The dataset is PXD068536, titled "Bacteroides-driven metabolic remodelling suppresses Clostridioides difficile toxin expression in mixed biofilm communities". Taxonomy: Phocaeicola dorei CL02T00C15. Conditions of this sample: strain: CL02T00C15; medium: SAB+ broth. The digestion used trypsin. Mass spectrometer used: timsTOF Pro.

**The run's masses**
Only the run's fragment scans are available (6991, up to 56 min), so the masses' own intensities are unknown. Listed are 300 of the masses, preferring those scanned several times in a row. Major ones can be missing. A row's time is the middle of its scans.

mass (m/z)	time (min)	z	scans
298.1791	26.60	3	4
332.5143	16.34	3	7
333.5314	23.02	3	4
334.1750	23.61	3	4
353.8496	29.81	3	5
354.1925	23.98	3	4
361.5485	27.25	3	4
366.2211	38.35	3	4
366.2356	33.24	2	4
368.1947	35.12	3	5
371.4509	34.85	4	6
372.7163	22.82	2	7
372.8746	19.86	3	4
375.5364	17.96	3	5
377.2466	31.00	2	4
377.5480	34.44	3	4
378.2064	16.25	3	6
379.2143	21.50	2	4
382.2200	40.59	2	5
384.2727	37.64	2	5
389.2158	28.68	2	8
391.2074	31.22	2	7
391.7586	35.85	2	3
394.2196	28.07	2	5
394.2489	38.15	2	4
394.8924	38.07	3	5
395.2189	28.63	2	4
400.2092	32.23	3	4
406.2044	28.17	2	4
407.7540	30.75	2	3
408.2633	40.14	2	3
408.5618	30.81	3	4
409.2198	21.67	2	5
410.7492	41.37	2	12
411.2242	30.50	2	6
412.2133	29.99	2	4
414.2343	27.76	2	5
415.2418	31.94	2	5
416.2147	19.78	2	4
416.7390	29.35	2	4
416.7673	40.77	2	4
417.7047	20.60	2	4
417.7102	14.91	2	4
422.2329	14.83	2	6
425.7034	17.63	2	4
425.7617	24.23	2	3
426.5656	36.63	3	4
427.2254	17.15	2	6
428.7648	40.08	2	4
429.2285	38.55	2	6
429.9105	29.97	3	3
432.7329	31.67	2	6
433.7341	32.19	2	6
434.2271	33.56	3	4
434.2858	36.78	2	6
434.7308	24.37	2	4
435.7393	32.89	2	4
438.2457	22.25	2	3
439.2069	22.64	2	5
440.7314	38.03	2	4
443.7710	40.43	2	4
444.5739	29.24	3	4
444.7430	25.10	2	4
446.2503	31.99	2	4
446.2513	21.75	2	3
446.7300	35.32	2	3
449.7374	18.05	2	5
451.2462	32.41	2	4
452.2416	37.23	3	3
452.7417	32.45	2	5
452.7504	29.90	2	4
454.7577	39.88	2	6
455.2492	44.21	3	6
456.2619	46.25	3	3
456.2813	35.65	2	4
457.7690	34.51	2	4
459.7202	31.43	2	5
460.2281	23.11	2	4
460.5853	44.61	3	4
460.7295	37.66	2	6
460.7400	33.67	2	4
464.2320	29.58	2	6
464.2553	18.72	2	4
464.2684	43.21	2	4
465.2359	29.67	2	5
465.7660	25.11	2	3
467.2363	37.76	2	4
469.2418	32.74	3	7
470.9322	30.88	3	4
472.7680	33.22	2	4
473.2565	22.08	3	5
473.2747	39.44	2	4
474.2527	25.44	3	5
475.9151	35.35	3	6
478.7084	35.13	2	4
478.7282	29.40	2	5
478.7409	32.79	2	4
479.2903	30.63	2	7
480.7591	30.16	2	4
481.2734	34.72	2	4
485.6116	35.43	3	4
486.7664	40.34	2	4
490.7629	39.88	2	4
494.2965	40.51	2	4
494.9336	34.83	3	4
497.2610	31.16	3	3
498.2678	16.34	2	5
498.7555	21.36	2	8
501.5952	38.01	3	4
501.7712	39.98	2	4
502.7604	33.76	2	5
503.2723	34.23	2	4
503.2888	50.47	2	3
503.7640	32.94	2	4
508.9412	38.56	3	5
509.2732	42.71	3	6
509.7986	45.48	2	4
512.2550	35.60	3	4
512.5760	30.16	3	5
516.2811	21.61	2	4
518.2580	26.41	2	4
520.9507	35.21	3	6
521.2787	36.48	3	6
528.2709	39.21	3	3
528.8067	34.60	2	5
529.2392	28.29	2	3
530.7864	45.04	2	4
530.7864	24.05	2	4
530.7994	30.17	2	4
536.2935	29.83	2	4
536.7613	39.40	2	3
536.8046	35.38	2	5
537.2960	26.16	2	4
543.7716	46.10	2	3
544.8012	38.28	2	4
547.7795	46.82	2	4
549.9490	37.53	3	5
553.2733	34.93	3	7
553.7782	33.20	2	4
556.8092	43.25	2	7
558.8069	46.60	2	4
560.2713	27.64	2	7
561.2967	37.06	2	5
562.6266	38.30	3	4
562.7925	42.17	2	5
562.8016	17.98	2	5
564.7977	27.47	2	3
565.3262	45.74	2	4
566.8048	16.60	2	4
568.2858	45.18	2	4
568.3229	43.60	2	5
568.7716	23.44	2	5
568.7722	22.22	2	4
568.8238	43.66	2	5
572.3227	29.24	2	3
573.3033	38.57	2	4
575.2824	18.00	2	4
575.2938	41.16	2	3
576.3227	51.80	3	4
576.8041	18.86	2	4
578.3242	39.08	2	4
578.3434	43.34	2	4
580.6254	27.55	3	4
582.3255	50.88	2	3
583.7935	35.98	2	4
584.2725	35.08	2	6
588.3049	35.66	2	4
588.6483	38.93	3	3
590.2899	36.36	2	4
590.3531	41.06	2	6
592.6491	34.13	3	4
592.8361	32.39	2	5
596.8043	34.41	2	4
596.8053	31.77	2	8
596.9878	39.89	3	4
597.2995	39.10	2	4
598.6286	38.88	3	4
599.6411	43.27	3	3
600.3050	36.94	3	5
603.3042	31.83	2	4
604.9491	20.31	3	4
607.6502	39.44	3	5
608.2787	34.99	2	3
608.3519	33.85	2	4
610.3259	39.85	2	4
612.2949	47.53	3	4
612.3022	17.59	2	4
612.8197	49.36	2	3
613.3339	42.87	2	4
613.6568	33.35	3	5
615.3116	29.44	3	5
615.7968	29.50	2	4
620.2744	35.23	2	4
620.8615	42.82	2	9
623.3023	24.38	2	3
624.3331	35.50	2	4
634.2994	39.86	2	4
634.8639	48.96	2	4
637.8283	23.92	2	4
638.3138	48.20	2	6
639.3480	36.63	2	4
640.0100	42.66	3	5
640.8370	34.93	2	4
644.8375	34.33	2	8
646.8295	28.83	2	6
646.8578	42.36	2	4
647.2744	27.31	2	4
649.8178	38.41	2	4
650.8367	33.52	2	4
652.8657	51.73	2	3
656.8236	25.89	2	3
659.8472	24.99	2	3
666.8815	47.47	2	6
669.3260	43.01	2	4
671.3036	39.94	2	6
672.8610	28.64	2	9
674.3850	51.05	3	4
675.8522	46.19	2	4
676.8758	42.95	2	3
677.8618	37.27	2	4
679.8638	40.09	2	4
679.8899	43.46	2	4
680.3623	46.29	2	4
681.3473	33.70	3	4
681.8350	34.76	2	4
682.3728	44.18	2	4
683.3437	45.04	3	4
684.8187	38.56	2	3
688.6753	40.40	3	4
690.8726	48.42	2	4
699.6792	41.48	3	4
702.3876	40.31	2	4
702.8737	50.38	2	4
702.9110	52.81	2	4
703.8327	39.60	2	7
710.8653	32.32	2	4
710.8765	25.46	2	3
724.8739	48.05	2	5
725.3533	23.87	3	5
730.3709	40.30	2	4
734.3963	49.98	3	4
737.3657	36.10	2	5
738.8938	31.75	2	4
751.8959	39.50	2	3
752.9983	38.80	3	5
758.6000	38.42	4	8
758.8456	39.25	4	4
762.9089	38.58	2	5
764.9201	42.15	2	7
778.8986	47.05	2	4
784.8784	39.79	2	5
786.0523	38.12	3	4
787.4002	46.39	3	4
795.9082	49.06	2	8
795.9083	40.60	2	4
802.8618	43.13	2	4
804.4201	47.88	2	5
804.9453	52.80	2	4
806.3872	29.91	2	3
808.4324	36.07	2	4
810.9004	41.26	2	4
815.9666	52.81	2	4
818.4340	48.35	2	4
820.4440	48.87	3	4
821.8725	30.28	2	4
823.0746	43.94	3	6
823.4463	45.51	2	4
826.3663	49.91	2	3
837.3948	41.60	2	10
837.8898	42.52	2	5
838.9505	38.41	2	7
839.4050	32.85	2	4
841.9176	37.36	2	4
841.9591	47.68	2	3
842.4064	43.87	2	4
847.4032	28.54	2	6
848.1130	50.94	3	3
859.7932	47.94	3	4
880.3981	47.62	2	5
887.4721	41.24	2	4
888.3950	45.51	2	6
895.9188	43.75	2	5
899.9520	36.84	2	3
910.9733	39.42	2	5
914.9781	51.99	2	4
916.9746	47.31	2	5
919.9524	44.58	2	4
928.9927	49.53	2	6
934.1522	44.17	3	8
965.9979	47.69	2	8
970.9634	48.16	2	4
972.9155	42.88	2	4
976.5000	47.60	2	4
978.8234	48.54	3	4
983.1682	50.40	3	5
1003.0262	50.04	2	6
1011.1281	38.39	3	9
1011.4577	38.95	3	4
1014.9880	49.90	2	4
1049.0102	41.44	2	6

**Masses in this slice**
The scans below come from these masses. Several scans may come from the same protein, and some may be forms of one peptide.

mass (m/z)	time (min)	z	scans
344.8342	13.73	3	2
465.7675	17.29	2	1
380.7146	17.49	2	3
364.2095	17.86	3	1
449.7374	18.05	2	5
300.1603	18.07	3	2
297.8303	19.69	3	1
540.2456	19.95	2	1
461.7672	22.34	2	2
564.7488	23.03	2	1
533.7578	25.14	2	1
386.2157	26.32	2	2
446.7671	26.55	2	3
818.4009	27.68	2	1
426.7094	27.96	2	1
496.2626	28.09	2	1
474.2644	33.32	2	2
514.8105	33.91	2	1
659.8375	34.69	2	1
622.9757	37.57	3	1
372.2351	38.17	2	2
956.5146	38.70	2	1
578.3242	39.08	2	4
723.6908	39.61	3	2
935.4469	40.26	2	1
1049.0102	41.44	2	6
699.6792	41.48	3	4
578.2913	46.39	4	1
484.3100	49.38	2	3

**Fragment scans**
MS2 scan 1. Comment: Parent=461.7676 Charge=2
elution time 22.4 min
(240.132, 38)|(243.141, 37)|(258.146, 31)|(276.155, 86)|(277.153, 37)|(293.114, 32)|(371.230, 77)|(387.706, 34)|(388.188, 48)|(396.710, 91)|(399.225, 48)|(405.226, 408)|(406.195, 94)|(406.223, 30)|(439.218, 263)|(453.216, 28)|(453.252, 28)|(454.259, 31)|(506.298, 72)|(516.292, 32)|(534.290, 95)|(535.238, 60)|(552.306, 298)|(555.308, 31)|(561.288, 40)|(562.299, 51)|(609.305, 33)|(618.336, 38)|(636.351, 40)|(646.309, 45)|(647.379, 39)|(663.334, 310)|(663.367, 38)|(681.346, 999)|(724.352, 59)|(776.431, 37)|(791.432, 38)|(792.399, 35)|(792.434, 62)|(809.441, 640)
Identified fragments:
y2 +EK 276.155
y3 +Y 439.218
y4 +L 552.306
y5 +E 681.346
y6 +K 809.441
y6++ 405.226
b3 +IKE 371.230
b5 +LY 647.379
b6 +E 776.431
y2-H2O 258.146
y4-H2O 534.290
y5-H2O 663.334
y6-H2O 791.432
y6-NH3++ 396.710
prec-NH3++ 453.252
int. LY 277.153
int. YE 293.114
int. ELY-H2O 388.188
int. ELY 406.195
int. ELYE 535.238
Assignment: IKELYEK - 99%
Source protein: Tetratricopeptide repeat protein (CE91St7_37060, A0A076JAR5)

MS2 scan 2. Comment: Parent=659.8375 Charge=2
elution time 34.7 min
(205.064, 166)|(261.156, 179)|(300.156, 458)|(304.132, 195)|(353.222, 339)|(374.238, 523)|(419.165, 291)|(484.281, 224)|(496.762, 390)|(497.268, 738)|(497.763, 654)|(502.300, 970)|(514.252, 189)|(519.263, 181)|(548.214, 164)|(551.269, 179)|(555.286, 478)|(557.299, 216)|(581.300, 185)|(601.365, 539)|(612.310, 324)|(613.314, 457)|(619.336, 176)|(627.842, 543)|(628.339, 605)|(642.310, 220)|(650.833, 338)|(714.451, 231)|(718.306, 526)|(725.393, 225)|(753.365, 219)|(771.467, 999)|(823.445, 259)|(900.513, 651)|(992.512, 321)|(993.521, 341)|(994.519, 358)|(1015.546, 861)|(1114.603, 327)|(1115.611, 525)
Identified fragments:
y2 +NK 261.156
y3 +I 374.238
y4 +Q 502.300
y5 +V 601.365
y6 +L 714.451
y7 +G 771.467
y8 +E 900.513
y9 +D 1015.546
y10 +V 1114.603
b2 +GM[+15.9949] 205.064
b3 +V 304.132
b4 +D 419.165
b7 +EGL 718.306
b10-CH4SO 994.519
prec-CH4SO++ 627.842
prec-H2O++ 650.833
int. EGL 300.156
prec-CH4SO++ isotope 628.339
Assignment: GM[+15.9949]VDEGLVQINK - 99%
Source protein: Tetratricopeptide repeat protein (CE91St7_37060, A0A076JAR5)

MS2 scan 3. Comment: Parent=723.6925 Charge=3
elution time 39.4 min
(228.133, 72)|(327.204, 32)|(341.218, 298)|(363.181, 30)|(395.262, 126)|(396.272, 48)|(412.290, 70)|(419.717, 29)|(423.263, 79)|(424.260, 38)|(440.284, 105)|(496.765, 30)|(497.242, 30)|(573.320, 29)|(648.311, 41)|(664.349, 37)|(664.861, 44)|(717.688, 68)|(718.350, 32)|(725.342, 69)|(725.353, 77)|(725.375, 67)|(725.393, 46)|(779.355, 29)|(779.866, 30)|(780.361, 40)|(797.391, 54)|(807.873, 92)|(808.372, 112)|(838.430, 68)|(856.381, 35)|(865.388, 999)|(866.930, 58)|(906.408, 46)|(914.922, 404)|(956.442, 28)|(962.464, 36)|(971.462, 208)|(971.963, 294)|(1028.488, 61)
Identified fragments:
y15++ 779.355
y16++ +G 807.873
y17++ +N[+0.9840] 865.388
y18++ +V 914.922
y19++ +L 971.462
y20++ +N 1028.488
b2 +LN 228.133
b3 +L 341.218
b4 +V 440.284
y17-H2O++ 856.381
y18-NH3++ 906.408
y19-H2O++ 962.464
b4-NH3 423.263
a4 412.290
prec-H2O+++ 717.688
int. NLV 327.204
y16++ isotope 808.372
y19++ isotope 971.963
Assignment: LNLVN[+0.9840]GGGDAYNKGDYADALK - 75% / LNLVNGGGDAYN[+0.9840]KGDYADALK - 10% / other - 15%
The fragments leave the site open.
Source protein: Tetratricopeptide repeat protein (CE91St7_37060, A0A076JAR5)

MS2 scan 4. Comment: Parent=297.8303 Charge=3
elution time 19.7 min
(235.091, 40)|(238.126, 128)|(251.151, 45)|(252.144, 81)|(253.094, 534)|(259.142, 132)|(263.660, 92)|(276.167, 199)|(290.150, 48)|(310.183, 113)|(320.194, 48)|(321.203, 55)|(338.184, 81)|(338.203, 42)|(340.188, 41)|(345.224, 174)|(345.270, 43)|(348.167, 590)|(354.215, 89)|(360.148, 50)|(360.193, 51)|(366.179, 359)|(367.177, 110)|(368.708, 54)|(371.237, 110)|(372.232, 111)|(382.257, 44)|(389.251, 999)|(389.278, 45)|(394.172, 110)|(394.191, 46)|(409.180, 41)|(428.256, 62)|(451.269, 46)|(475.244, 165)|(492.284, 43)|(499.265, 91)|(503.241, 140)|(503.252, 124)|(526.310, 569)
Identified fragments:
y2 +TR 276.167
y3 +L 389.251
y4 +H 526.310
y4++ 263.660
y6+++ +DL 252.144
b2 +HD 253.094
b3 +L 366.179
b4 +H 503.241
y2-NH3 259.142
y3-H2O 371.237
y6-H2O++ 368.708
b3-H2O 348.167
a3 338.184
a4 475.244
int. LH 251.151
Assignment: HDLHLTR - 95%
Source protein: Elongation factor G (fusA, A0A076IXG3)

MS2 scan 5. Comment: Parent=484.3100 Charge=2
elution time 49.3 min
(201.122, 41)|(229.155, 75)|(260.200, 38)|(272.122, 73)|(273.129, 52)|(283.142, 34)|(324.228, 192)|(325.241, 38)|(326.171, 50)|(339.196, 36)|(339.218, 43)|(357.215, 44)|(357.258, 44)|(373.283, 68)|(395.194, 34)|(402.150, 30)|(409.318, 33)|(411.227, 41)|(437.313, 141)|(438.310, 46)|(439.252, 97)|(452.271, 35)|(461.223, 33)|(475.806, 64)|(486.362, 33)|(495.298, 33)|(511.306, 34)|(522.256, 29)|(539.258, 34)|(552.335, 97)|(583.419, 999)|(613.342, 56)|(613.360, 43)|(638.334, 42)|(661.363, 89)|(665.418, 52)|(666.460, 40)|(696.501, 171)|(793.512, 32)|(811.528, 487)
Identified fragments:
y2 +IK 260.200
y3 +L 373.283
y4 +I 486.362
y5 +P 583.419
y6 +I 696.501
y7 +D 811.528
b3 +GVD 272.122
y7-H2O 793.512
prec-NH3++ 475.806
int. IPI 324.228
int. DIP 326.171
int. IPIL 437.313
int. DIPI 439.252
Assignment: GVDIPILIK - 99%
Source protein: chorismate mutase (FSA04_22270, A0A5C6KQM4)

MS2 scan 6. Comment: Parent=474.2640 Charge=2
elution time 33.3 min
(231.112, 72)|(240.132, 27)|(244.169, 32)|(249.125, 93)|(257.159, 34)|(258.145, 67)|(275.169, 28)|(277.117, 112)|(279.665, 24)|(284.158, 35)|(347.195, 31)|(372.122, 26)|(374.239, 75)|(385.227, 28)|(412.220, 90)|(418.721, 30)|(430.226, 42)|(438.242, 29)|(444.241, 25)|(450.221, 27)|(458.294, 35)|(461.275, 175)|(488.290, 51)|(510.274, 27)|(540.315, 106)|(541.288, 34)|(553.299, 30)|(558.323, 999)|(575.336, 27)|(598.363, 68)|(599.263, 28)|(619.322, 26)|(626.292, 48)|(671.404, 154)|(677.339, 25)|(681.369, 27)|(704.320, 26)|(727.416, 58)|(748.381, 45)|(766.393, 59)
Identified fragments:
y2 +QK 275.169
y3 +V 374.239
y4 +S 461.275
y5 +P 558.323
y5++ 279.665
y6 +I 671.404
b2 +EF 277.117
y2-H2O 257.159
y2-NH3 258.145
y4-NH3 444.241
y5-H2O 540.315
y5-NH3 541.288
a2 249.125
int. PSV 284.158
int. PSVQ 412.220
Assignment: EFIPSVQK - 99%
Source protein: Elongation factor G (fusA, A0A076IXG3)

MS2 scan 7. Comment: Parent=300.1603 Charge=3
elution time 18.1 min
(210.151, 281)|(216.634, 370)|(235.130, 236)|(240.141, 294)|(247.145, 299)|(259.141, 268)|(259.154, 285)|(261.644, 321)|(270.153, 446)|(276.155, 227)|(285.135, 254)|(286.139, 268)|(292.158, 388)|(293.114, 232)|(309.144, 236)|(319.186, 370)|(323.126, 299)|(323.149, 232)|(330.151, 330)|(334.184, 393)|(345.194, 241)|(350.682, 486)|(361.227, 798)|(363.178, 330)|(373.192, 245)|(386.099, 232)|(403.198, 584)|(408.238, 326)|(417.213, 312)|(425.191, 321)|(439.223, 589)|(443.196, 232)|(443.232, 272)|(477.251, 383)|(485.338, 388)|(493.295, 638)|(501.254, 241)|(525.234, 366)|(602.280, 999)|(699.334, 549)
Identified fragments:
y2 +EK 276.155
y3 +Y 439.223
y4 +Y 602.280
y5 +P 699.334
b4-NH3 443.232
Assignment: AKPYYEK - 95%
Source protein: Tetratricopeptide repeat protein (CE91St7_37060, A0A076JAR5)

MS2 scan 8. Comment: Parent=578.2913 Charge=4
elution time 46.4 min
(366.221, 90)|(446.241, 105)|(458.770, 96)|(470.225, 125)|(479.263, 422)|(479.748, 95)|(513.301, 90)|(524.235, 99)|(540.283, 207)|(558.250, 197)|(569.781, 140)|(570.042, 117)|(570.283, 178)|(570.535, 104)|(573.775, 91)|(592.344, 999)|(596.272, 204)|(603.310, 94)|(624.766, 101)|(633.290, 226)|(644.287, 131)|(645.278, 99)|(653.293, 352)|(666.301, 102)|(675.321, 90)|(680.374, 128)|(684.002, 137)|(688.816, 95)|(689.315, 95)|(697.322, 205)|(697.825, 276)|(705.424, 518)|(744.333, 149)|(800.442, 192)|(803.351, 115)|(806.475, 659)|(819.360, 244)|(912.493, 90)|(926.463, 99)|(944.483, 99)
Identified fragments:
y4 479.263
y5 +I 592.344
y6 +I 705.424
y7 +T 806.475
b4 470.225
b5 +Y 633.290
b6 +W 819.360
b9++ +KDE 596.272
b10++ +N 653.293
b11++ +A 688.816
b13++ +QT 803.351
y8-H2O++ 458.770
b10-H2O++ 644.287
b12-NH3++ 744.333
int. INAF 446.241
b11++ isotope 689.315
Assignment: KDPEYWKDENAQTIINAFK - 99%
Source protein: DUF4136 domain-containing protein (GKD17_04660, A0A858XJM5)

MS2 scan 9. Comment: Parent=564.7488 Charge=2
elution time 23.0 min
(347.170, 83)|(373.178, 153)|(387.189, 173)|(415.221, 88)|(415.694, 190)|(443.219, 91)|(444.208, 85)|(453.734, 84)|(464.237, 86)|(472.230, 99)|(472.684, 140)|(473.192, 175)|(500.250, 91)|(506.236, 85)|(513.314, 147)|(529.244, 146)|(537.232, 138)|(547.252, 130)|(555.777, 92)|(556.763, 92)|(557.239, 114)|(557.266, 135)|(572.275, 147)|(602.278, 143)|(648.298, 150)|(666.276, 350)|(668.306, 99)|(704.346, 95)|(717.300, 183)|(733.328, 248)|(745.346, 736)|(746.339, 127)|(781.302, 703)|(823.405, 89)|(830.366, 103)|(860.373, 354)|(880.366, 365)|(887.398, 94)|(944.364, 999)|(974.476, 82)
Identified fragments:
y4 537.232
y5 +E 666.276
y6 +D 781.302
y7 +Y 944.364
y7++ 472.684
y5-CH4SO 602.278
y6-CH4SO 717.300
y7-CH4SO 880.366
Assignment: AIYDEENM[+15.9949]K - 99%
Source protein: Tetratricopeptide repeat protein (CE91St7_37060, A0A076JAR5)

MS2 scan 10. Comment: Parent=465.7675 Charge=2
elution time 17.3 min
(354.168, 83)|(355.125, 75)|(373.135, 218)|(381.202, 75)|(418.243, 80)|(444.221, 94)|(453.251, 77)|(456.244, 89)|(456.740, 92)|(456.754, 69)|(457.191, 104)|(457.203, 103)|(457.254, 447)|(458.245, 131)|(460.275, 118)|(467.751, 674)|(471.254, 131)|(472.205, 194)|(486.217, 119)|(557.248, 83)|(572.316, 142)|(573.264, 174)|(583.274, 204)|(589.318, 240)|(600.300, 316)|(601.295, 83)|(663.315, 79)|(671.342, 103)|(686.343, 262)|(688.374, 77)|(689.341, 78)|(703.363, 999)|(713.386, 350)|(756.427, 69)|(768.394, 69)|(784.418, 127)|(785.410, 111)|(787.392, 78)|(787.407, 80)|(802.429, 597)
Identified fragments:
y4 460.275
y5 +E 589.318
y6 +N 703.363
y7 +V 802.429
b4 471.254
b5 +E 600.300
b6 +I 713.386
b7 +A 784.418
y6-NH3 686.343
y7-NH3 785.410
b4-H2O 453.251
b5-NH3 583.274
a7 756.427
prec-H2O++ 456.754
prec-NH3++ 457.254
int. NEE-H2O 355.125
int. NEE 373.135
int. VNEE 472.205
int. NEEI 486.217
Assignment: KVNEEIAK - 99%
Source protein: Small ribosomal subunit protein bS16 (rpsP, A0A5C6KMR1)

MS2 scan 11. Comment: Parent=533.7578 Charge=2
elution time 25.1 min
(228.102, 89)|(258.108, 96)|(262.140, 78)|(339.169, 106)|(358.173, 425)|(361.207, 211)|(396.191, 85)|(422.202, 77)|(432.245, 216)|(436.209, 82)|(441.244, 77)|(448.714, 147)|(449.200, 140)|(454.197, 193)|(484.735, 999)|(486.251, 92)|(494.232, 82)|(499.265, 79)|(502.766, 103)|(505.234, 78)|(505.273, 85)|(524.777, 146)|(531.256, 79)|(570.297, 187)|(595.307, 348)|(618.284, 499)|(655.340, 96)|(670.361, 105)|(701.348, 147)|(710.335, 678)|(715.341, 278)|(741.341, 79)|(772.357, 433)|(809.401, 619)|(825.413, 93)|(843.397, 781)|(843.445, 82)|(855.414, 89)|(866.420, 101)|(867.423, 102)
Identified fragments:
y2 +DK 262.140
y3 +V 361.207
y4 +A 432.245
y5 +Y 595.307
y6 +D 710.335
y7 +V 809.401
b2 +EQ 258.108
b3-H2O 339.169
b4-H2O 454.197
int. VDYA 449.200
Assignment: EQVDYAVDK - 99%
Source protein: Aminotransferase class I/II-fold pyridoxal phosphate-dependent enzyme (QNN11_13345, A0AA95HLE8)

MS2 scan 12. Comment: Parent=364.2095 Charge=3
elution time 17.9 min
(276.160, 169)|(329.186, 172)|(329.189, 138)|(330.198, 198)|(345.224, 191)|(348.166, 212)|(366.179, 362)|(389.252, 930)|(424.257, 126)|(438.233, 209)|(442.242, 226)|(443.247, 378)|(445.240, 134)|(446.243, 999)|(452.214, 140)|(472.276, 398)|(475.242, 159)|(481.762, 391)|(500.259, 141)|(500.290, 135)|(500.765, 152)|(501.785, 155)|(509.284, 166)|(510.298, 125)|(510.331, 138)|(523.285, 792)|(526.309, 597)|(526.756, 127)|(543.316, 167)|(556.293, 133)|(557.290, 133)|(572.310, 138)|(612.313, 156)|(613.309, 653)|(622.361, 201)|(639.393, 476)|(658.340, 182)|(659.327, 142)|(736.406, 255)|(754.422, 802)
Identified fragments:
y3 +LTR 389.252
y4 +H 526.309
y5 +L 639.393
y6 +D 754.422
y7++ +H 446.243
y8++ +K 510.298
y4-NH3 509.284
y5-NH3 622.361
y6-H2O 736.406
y8-NH3++ 501.785
int. HDL 366.179
Assignment: AKHDLHLTR - 99%
Source protein: Elongation factor G (fusA, A0A076IXG3)

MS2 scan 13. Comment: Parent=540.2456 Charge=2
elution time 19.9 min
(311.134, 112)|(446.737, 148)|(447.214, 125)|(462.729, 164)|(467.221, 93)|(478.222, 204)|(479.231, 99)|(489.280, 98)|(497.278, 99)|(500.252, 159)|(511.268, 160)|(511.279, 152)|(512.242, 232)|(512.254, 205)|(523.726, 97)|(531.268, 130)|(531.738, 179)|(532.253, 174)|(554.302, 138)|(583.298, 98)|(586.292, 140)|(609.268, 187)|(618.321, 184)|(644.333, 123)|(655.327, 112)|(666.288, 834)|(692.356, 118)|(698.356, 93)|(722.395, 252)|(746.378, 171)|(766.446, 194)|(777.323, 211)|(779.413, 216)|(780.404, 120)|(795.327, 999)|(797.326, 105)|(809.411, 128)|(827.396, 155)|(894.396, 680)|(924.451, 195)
Identified fragments:
y4 478.222
y5 +M 609.268
y6 +G 666.288
y7 +E 795.327
y8 +V 894.396
y7-H2O 777.323
prec-NH3++ 531.738
Assignment: GQVEGMESSR - 99%
Source protein: Elongation factor G (fusA, A0A076IXG3)

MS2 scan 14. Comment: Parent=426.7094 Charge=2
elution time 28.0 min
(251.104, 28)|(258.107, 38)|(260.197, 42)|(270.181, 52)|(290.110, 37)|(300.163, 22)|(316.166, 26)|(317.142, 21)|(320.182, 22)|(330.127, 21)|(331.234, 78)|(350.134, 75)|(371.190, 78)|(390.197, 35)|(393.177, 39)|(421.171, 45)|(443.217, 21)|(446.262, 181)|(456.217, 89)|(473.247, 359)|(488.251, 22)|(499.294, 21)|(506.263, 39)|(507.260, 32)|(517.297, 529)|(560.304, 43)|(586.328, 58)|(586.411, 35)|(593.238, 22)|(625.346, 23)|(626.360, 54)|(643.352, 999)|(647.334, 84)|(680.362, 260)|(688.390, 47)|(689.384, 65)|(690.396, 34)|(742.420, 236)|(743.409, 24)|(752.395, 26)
Identified fragments:
y2 +LK 260.197
y3 +A 331.234
y4 +D 446.262
y5 +A 517.297
y6 +Y 680.362
y5-H2O 499.294
int. ADA 258.107
int. DYA 350.134
int. ADAL 371.190
int. YADA 421.171
Assignment: GDYADALK - 99%
Source protein: Tetratricopeptide repeat protein (CE91St7_37060, A0A076JAR5)

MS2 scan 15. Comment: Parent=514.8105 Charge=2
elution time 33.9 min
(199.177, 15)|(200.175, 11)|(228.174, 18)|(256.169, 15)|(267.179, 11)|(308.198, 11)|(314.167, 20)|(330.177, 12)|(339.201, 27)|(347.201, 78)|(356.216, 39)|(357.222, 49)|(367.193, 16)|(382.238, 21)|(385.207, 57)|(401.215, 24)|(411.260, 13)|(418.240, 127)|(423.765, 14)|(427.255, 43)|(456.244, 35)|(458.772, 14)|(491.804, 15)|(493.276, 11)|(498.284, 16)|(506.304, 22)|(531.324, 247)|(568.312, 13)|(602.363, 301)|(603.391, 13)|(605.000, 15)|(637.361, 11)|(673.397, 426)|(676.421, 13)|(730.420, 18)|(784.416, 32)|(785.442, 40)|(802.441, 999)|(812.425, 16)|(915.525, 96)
Identified fragments:
y3 +ATR 347.201
y4 +A 418.240
y5 +I 531.324
y6 +A 602.363
y7 +A 673.397
y8 +E 802.441
y9 +I 915.525
b3 +IIE 356.216
b4 +A 427.255
b5 +A 498.284
y3-NH3 330.177
y4-NH3 401.215
a2 199.177
int. IEAA 385.207
Assignment: IIEAAIAATR - 99%
Source protein: Aminotransferase class I/II-fold pyridoxal phosphate-dependent enzyme (QNN11_13345, A0AA95HLE8)

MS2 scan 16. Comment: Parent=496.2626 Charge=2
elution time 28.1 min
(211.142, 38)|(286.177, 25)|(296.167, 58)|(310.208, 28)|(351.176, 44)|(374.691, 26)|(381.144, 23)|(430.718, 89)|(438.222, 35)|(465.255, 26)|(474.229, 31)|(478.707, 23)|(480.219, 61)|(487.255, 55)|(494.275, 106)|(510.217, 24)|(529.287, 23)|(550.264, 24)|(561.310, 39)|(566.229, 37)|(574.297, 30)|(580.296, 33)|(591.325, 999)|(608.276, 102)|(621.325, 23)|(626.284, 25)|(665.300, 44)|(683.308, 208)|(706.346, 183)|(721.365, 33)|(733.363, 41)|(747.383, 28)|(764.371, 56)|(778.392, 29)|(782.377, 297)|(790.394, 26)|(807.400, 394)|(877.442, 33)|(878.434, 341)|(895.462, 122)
Identified fragments:
y4 494.275
y5 +P 591.325
y5++ 296.167
y6 +D 706.346
y7 +T 807.400
y8 +A 878.434
b3 +IAT 286.177
y5-NH3 574.297
y8-H2O++ 430.718
prec-H2O++ 487.255
Assignment: IATDPYVGR - 99%
Source protein: Elongation factor G (fusA, A0A076IXG3)

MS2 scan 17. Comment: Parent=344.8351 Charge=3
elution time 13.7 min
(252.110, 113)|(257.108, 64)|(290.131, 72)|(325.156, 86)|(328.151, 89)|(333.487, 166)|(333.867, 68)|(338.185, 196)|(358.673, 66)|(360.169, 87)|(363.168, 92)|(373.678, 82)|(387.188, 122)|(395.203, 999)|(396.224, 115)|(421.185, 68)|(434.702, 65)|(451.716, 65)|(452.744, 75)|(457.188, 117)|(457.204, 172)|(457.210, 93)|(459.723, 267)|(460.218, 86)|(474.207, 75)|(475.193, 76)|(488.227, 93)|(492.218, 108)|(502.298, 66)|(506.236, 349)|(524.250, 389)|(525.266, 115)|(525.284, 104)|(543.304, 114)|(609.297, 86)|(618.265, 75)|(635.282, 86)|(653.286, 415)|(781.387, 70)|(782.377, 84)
Identified fragments:
y2 +YR 338.185
y3 +G 395.203
y4 +E 524.250
y5 +E 653.286
y6 +K 781.387
y7++ +H 459.723
b2 +NH 252.110
y4-H2O 506.236
y5-H2O 635.282
b4-NH3 492.218
b7-NH3++ 421.185
int. KEE 387.188
Assignment: NHKEEGYR - 99%
Source protein: Tetratricopeptide repeat protein (CE91St7_37060, A0A076JAR5)

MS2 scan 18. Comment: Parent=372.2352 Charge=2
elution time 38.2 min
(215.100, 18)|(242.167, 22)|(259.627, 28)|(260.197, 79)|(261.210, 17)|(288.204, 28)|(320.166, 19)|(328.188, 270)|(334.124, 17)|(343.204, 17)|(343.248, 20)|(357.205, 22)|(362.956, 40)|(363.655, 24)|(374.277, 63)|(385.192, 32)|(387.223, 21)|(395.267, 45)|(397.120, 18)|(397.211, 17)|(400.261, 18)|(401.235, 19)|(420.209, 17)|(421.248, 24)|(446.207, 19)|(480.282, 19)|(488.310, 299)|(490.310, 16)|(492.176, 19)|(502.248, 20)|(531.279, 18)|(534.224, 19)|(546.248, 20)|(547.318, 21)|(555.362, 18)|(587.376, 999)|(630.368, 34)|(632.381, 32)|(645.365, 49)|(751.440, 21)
Identified fragments:
y2 +IK 260.197
y4 +DL 488.310
y5 +V 587.376
int. VDL 328.188
Assignment: GVVDLIK - 80% / other - 20%
Source protein: Elongation factor G (fusA, A0A076IXG3), if the peptide is right

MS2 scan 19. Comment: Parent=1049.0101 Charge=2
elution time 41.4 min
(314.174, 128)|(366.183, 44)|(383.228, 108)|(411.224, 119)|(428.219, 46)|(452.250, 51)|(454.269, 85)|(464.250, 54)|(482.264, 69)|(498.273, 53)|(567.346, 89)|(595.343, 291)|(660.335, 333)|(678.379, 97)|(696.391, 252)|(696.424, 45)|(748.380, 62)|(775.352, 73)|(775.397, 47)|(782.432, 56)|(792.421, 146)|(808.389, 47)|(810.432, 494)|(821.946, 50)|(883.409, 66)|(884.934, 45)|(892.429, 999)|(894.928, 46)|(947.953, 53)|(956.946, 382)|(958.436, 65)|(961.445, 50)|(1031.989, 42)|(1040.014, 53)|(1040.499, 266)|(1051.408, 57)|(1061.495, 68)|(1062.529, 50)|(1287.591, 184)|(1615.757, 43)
Identified fragments:
y5 660.335
y6 +D 775.352
y9 +TAN 1061.495
y11 +PE 1287.591
y14 +LTN 1615.757
y14++ 808.389
y16++ +PA 892.429
y17++ +E 956.946
b3 +AIE 314.174
b4 +P 411.224
b5 +A 482.264
b6 +L 595.343
b7 +T 696.391
b8 +N 810.432
y16-H2O++ 883.409
y17-H2O++ 947.953
b5-H2O 464.250
b7-H2O 678.379
b8-H2O 792.421
a4 383.228
a5 454.269
a6 567.346
prec-H2O++ 1040.014
prec-NH3++ 1040.499
Assignment: AIEPALTNPETANDPETWK - 99%
Source protein: Tetratricopeptide repeat protein (CE91St7_37060, A0A076JAR5)

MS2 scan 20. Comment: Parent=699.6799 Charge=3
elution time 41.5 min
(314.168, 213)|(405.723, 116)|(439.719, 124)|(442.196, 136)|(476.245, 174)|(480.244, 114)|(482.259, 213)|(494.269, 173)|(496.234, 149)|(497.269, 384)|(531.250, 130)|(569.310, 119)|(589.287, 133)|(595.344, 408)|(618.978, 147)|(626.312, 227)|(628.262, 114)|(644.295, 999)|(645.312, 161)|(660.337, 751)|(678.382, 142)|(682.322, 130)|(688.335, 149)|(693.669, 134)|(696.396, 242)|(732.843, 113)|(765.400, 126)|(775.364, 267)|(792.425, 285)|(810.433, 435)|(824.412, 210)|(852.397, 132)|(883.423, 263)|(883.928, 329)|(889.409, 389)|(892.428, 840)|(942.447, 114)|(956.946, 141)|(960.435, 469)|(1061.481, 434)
The same neutral mass as scan 19, at another charge and at about the same time. Recurring here: scan 19's b6, b7, b8, y5, y6, y9, y16++ and y17++.
Identified fragments:
y5 660.337
y6 +D 775.364
y7 +N 889.409
y8 +A 960.435
y9 +T 1061.481
y9++ 531.250
y11++ +PE 644.295
y16++ 892.428
y17++ +E 956.946
b3 +AIE 314.168
b5 +PA 482.259
b6 +L 595.344
b7 +T 696.396
b8 +N 810.433
y8-H2O 942.447
y16-H2O++ 883.423
y16-NH3++ 883.928
b7-H2O 678.382
b8-H2O 792.425
prec-H2O+++ 693.669
int. TNPE 442.196
int. PALTN 497.269
Assignment: AIEPALTNPETANDPETWK - 99%
Source protein: Tetratricopeptide repeat protein (CE91St7_37060, A0A076JAR5)

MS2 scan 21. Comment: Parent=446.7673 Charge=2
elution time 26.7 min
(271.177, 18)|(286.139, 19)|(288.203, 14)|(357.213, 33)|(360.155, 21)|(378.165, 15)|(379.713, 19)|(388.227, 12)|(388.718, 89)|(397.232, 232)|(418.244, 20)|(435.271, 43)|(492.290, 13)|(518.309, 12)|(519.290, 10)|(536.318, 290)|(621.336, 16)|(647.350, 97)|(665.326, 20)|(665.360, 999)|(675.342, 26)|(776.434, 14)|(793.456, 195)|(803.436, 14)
Identified fragments:
y4 536.318
y5 +E 665.360
y6 +K 793.456
y6++ 397.232
b3 +VKE 357.213
y4-H2O 518.309
y4-NH3 519.290
y5-H2O 647.350
y6-NH3 776.434
y6-H2O++ 388.227
y6-NH3++ 388.718
Assignment: VKEYVVR - 70% / other - 30%

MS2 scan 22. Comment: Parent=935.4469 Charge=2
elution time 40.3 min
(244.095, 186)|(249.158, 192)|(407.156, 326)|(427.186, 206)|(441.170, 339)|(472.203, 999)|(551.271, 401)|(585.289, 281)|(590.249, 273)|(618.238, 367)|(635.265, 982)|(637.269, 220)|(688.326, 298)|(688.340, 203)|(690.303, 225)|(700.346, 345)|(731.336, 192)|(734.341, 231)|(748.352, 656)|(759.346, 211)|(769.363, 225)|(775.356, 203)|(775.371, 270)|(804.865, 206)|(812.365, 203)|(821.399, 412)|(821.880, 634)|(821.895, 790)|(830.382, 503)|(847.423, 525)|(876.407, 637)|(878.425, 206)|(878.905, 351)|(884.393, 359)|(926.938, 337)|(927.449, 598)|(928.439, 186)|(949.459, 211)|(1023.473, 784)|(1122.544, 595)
Identified fragments:
y5 551.271
y6 +H 688.326
y7 +S 775.356
y8 +T 876.407
y9 +F 1023.473
y10 +V 1122.544
y14++ 821.399
y15++ +D 878.905
b4 472.203
b5 +Y 635.265
b6 +L 748.352
b7 +V 847.423
b5-NH3 618.238
b13-H2O++ 759.346
prec-NH3++ 926.938
int. NE 244.095
int. NEY 407.156
int. TSHD 441.170
y14++ isotope 821.895
Assignment: LDNEYLVFTSHDTSTK - 99%
Source protein: DUF4136 domain-containing protein (GKD17_04660, A0A858XJM5)

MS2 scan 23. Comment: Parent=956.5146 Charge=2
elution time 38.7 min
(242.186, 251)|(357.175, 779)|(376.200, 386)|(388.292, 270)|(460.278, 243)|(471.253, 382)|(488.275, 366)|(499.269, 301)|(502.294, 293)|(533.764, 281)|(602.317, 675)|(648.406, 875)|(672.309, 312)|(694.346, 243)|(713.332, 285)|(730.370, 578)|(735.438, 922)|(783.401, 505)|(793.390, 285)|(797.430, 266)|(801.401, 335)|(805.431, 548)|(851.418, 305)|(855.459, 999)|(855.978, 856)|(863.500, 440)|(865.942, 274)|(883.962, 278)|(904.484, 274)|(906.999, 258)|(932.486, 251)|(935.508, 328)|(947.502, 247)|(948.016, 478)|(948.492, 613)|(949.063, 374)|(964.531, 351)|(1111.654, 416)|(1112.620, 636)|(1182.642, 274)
Identified fragments:
y3 +LKK 388.292
y5 +PY 648.406
y6 +S 735.438
y7 +Q 863.500
y8 +T 964.531
y10 +AF 1182.642
y15++ 855.459
b5 488.275
b6 +N 602.317
b7 +Q 730.370
b8 +A 801.401
b9 +F 948.492
b4-H2O 357.175
b7-NH3 713.332
b8-H2O 783.401
a5 460.278
prec-H2O++ 947.502
prec-NH3++ 948.016
int. LK 242.186
Assignment: TTTAINQAFTQSPYLKK - 99%
Source protein: DUF4136 domain-containing protein (GKD17_04660, A0A858XJM5)

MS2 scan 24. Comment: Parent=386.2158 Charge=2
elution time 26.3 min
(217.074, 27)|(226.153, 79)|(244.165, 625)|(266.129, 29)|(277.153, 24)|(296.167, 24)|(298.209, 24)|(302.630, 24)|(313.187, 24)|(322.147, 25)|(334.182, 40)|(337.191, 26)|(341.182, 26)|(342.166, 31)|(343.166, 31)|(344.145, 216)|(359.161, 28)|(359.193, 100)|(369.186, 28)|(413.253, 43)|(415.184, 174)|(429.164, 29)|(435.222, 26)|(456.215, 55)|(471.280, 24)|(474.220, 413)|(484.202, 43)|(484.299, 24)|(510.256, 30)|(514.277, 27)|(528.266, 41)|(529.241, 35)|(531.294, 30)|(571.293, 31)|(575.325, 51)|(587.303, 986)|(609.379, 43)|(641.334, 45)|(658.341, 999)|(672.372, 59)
Identified fragments:
y2 +PK 244.165
y3 +D 359.193
y4 +D 474.220
y5 +I 587.303
y6 +A 658.341
b3 +LAI 298.209
b5 +DD 528.266
y2-H2O 226.153
y3-H2O 341.182
y3-NH3 342.166
b5-H2O 510.256
int. IDD 344.145
int. AIDD 415.184
Assignment: LAIDDPK - 99%
Source protein: Tetratricopeptide repeat protein (CE91St7_37060, A0A076JAR5)

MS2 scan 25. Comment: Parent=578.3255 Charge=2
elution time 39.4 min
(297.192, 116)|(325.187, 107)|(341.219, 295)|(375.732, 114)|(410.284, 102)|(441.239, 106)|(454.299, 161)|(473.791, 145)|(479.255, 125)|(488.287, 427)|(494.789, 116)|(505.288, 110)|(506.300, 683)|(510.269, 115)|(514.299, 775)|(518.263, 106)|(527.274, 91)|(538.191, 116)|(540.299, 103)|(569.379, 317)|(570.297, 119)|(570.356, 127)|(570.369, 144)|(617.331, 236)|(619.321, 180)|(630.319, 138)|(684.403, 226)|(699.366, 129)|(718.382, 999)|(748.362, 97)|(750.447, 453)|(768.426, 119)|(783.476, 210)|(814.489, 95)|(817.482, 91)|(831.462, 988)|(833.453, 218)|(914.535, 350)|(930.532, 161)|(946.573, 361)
Identified fragments:
y4 488.287
y5 +E 617.331
y6 +T 718.382
y7 +L 831.462
y8 +V 930.532
y9++ +P 514.299
b4 325.187
y9-H2O++ 505.288
a4 297.192
int. PVLTE 540.299
Assignment: AGPVLTEPIMK - 99%
Source protein: Elongation factor G (fusA, A0A076IXG3)

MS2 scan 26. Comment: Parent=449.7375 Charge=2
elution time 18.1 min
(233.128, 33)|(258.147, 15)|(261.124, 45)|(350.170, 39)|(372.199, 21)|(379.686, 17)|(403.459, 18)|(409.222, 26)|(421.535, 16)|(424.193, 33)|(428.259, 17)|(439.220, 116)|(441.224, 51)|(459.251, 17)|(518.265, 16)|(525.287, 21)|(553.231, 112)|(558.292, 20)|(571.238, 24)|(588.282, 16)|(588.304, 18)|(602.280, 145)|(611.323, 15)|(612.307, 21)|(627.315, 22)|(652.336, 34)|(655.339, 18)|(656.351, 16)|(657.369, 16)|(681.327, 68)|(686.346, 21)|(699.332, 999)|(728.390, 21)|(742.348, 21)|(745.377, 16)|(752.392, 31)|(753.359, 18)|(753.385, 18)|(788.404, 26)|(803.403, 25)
Same neutral mass as scan 7, in a different charge state and at about the same time. The peaks in common include that scan's y3, y4 and y5.
Identified fragments:
y3 +YEK 439.220
y4 +Y 602.280
y5 +P 699.332
y5++ 350.170
y2-H2O 258.147
y5-H2O 681.327
prec-NH3++ 441.224
int. PY-CO 233.128
int. PY 261.124
int. PYYE 553.231
Assignment: AKPYYEK - 85% / other - 15%
Source protein: Tetratricopeptide repeat protein (CE91St7_37060, A0A076JAR5)

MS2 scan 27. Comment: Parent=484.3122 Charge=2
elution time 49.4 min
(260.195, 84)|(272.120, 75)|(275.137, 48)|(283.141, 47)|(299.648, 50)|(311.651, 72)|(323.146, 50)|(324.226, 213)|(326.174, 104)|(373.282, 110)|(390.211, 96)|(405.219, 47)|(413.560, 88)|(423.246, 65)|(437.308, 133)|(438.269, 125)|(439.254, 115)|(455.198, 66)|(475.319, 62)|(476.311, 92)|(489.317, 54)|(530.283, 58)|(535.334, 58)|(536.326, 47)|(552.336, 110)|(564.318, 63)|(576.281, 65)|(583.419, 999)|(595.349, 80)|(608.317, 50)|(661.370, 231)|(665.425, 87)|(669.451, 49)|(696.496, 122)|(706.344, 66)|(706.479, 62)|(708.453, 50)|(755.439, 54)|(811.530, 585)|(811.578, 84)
The same precursor as scan 5 and at about the same time. The peaks in common include scan 5's b3, y2, y3, y5, y6 and y7.
Identified fragments:
y2 +IK 260.195
y3 +L 373.282
y5 +PI 583.419
y6 +I 696.496
y7 +D 811.530
b3 +GVD 272.120
b6 +IPI 595.349
int. IPI 324.226
int. DIP 326.174
int. DIPI 439.254
Assignment: GVDIPILIK - 99%
Source protein: chorismate mutase (FSA04_22270, A0A5C6KQM4)

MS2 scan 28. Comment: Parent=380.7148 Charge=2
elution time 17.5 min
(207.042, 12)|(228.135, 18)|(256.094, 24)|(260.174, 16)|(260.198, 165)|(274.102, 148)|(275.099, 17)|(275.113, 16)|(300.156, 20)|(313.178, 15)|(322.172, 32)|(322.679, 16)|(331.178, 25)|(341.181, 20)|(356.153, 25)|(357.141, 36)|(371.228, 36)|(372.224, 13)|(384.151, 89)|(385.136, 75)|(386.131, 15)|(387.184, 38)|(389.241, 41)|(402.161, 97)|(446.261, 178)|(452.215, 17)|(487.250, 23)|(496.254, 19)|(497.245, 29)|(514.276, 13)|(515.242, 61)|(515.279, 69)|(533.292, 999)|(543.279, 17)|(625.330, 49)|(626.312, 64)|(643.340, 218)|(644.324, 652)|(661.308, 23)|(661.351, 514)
Identified fragments:
y2 +LK 260.198
y3 +E 389.241
y4 +G 446.261
y5 +S 533.292
y6 +Q 661.351
y6++ 331.178
b2 +VQ 228.135
y3-H2O 371.228
y5-H2O 515.279
y6-H2O 643.340
y6-NH3 644.324
y6-H2O++ 322.172
int. SGE-H2O 256.094
int. SGE 274.102
int. GEL 300.156
int. SGEL 387.184
int. QSGE 402.161
Assignment: VQSGELK - 99%
Source protein: Tetratricopeptide repeat protein (CE91St7_37060, A0A076JAR5)

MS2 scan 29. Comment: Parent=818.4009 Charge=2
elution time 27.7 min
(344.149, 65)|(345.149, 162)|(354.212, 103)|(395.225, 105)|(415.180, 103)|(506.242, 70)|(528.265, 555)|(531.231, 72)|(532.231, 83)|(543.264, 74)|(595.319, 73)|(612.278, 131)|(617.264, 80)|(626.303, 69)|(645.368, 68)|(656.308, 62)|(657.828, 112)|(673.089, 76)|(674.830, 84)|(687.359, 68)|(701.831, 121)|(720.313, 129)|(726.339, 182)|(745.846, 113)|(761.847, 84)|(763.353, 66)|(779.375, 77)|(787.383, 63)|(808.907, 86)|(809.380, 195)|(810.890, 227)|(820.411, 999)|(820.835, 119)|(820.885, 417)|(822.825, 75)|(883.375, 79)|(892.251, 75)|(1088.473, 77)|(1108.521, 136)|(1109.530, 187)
Identified fragments:
y6 720.313
y7 +Y 883.375
y8++ +K 506.242
y9 +P 1108.521
y10++ +D 612.278
y12++ +ID 726.339
y13++ +A 761.847
b5 528.265
b12++ 701.831
b4-H2O 395.225
prec-H2O++ 809.380
int. AIDD 415.180
y9 isotope 1109.530
Assignment: LAIDDPKYNENESK - 99%
Source protein: Tetratricopeptide repeat protein (CE91St7_37060, A0A076JAR5)

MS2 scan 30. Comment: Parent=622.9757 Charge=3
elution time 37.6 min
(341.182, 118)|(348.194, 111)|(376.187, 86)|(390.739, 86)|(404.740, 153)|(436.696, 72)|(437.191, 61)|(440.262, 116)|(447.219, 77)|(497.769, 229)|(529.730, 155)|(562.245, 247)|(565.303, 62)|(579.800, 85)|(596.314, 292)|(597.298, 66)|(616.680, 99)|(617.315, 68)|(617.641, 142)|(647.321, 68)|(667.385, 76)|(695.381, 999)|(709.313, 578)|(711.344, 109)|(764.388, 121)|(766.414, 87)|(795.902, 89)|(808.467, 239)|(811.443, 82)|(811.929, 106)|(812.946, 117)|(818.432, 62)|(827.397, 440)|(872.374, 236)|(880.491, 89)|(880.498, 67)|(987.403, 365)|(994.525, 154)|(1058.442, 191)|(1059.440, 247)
Identified fragments: no assignments
Assignment: no reliable match
A peptide near this m/z would explain some peaks: KHASTAVIADYFDADNK/3 at m/z 622.64, with y4 447.219, y5 562.245, b6 596.314, b7 695.381, y6 709.313, b8 808.467, y7 872.374, y8 987.403, b10 994.525, y9 1058.442

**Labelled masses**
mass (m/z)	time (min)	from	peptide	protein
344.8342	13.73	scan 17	NHKEEGYR	Tetratricopeptide repeat protein (A0A076JAR5)
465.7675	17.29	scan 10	KVNEEIAK	rpsP
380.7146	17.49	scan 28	VQSGELK	Tetratricopeptide repeat protein (A0A076JAR5)
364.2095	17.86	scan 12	AKHDLHLTR	fusA
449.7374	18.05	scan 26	AKPYYEK	Tetratricopeptide repeat protein (A0A076JAR5)
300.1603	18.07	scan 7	AKPYYEK	Tetratricopeptide repeat protein (A0A076JAR5)
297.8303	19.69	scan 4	HDLHLTR	fusA
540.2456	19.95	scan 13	GQVEGMESSR	fusA
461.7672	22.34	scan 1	IKELYEK	Tetratricopeptide repeat protein (A0A076JAR5)
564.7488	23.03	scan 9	AIYDEENM[+15.9949]K	Tetratricopeptide repeat protein (A0A076JAR5)
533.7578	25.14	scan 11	EQVDYAVDK	Aminotransferase class I/II-fold pyridoxal phosphate-dependent enzyme (A0AA95HLE8)
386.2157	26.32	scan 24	LAIDDPK	Tetratricopeptide repeat protein (A0A076JAR5)
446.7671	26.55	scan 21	VKEYVVR (uncertain)	-
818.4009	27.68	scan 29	LAIDDPKYNENESK	Tetratricopeptide repeat protein (A0A076JAR5)
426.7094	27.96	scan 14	GDYADALK	Tetratricopeptide repeat protein (A0A076JAR5)
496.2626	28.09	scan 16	IATDPYVGR	fusA
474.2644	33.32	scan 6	EFIPSVQK	fusA
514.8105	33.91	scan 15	IIEAAIAATR	Aminotransferase class I/II-fold pyridoxal phosphate-dependent enzyme (A0AA95HLE8)
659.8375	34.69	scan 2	GM[+15.9949]VDEGLVQINK	Tetratricopeptide repeat protein (A0A076JAR5)
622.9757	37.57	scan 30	unlabelled	-
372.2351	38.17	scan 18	GVVDLIK (uncertain)	fusA, if the peptide is right
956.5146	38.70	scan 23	TTTAINQAFTQSPYLKK	DUF4136 domain-containing protein (A0A858XJM5)
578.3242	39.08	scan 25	AGPVLTEPIMK	fusA
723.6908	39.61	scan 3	LNLVN[+0.9840]GGGDAYNKGDYADALK (site uncertain)	Tetratricopeptide repeat protein (A0A076JAR5)
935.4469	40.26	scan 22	LDNEYLVFTSHDTSTK	DUF4136 domain-containing protein (A0A858XJM5)
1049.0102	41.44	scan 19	AIEPALTNPETANDPETWK	Tetratricopeptide repeat protein (A0A076JAR5)
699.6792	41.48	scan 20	AIEPALTNPETANDPETWK	Tetratricopeptide repeat protein (A0A076JAR5)
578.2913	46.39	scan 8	KDPEYWKDENAQTIINAFK	DUF4136 domain-containing protein (A0A858XJM5)
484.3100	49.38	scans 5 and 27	GVDIPILIK	chorismate mutase (A0A5C6KQM4)

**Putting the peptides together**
- Scans 1, 2, 3, 7, 9, 14, 17, 19, 20, 24, 26, 28 and 29: 11 peptides of Tetratricopeptide repeat protein (CE91St7_37060, A0A076JAR5). These scans cover residues 40-58, 66-74, 109-115, 132-152, 207-214, 263-274 and 341-368 of its 405 residues.
- Scans 4, 6, 12, 13, 16 and 25: 6 peptides of Elongation factor G (fusA, A0A076IXG3). These scans cover residues 2-10, 320-328, 543-550, 603-613 and 635-644 of its 705 residues. Scan 18 may belong here too.
- Scans 8, 22 and 23: 3 peptides of DUF4136 domain-containing protein (GKD17_04660, A0A858XJM5). These scans cover residues 26-41, 61-79 and 196-212 of its 212 residues.
- Scans 11 and 15: 2 peptides of Aminotransferase class I/II-fold pyridoxal phosphate-dependent enzyme (QNN11_13345, A0AA95HLE8). These scans cover residues 61-70 and 375-383 of its 395 residues.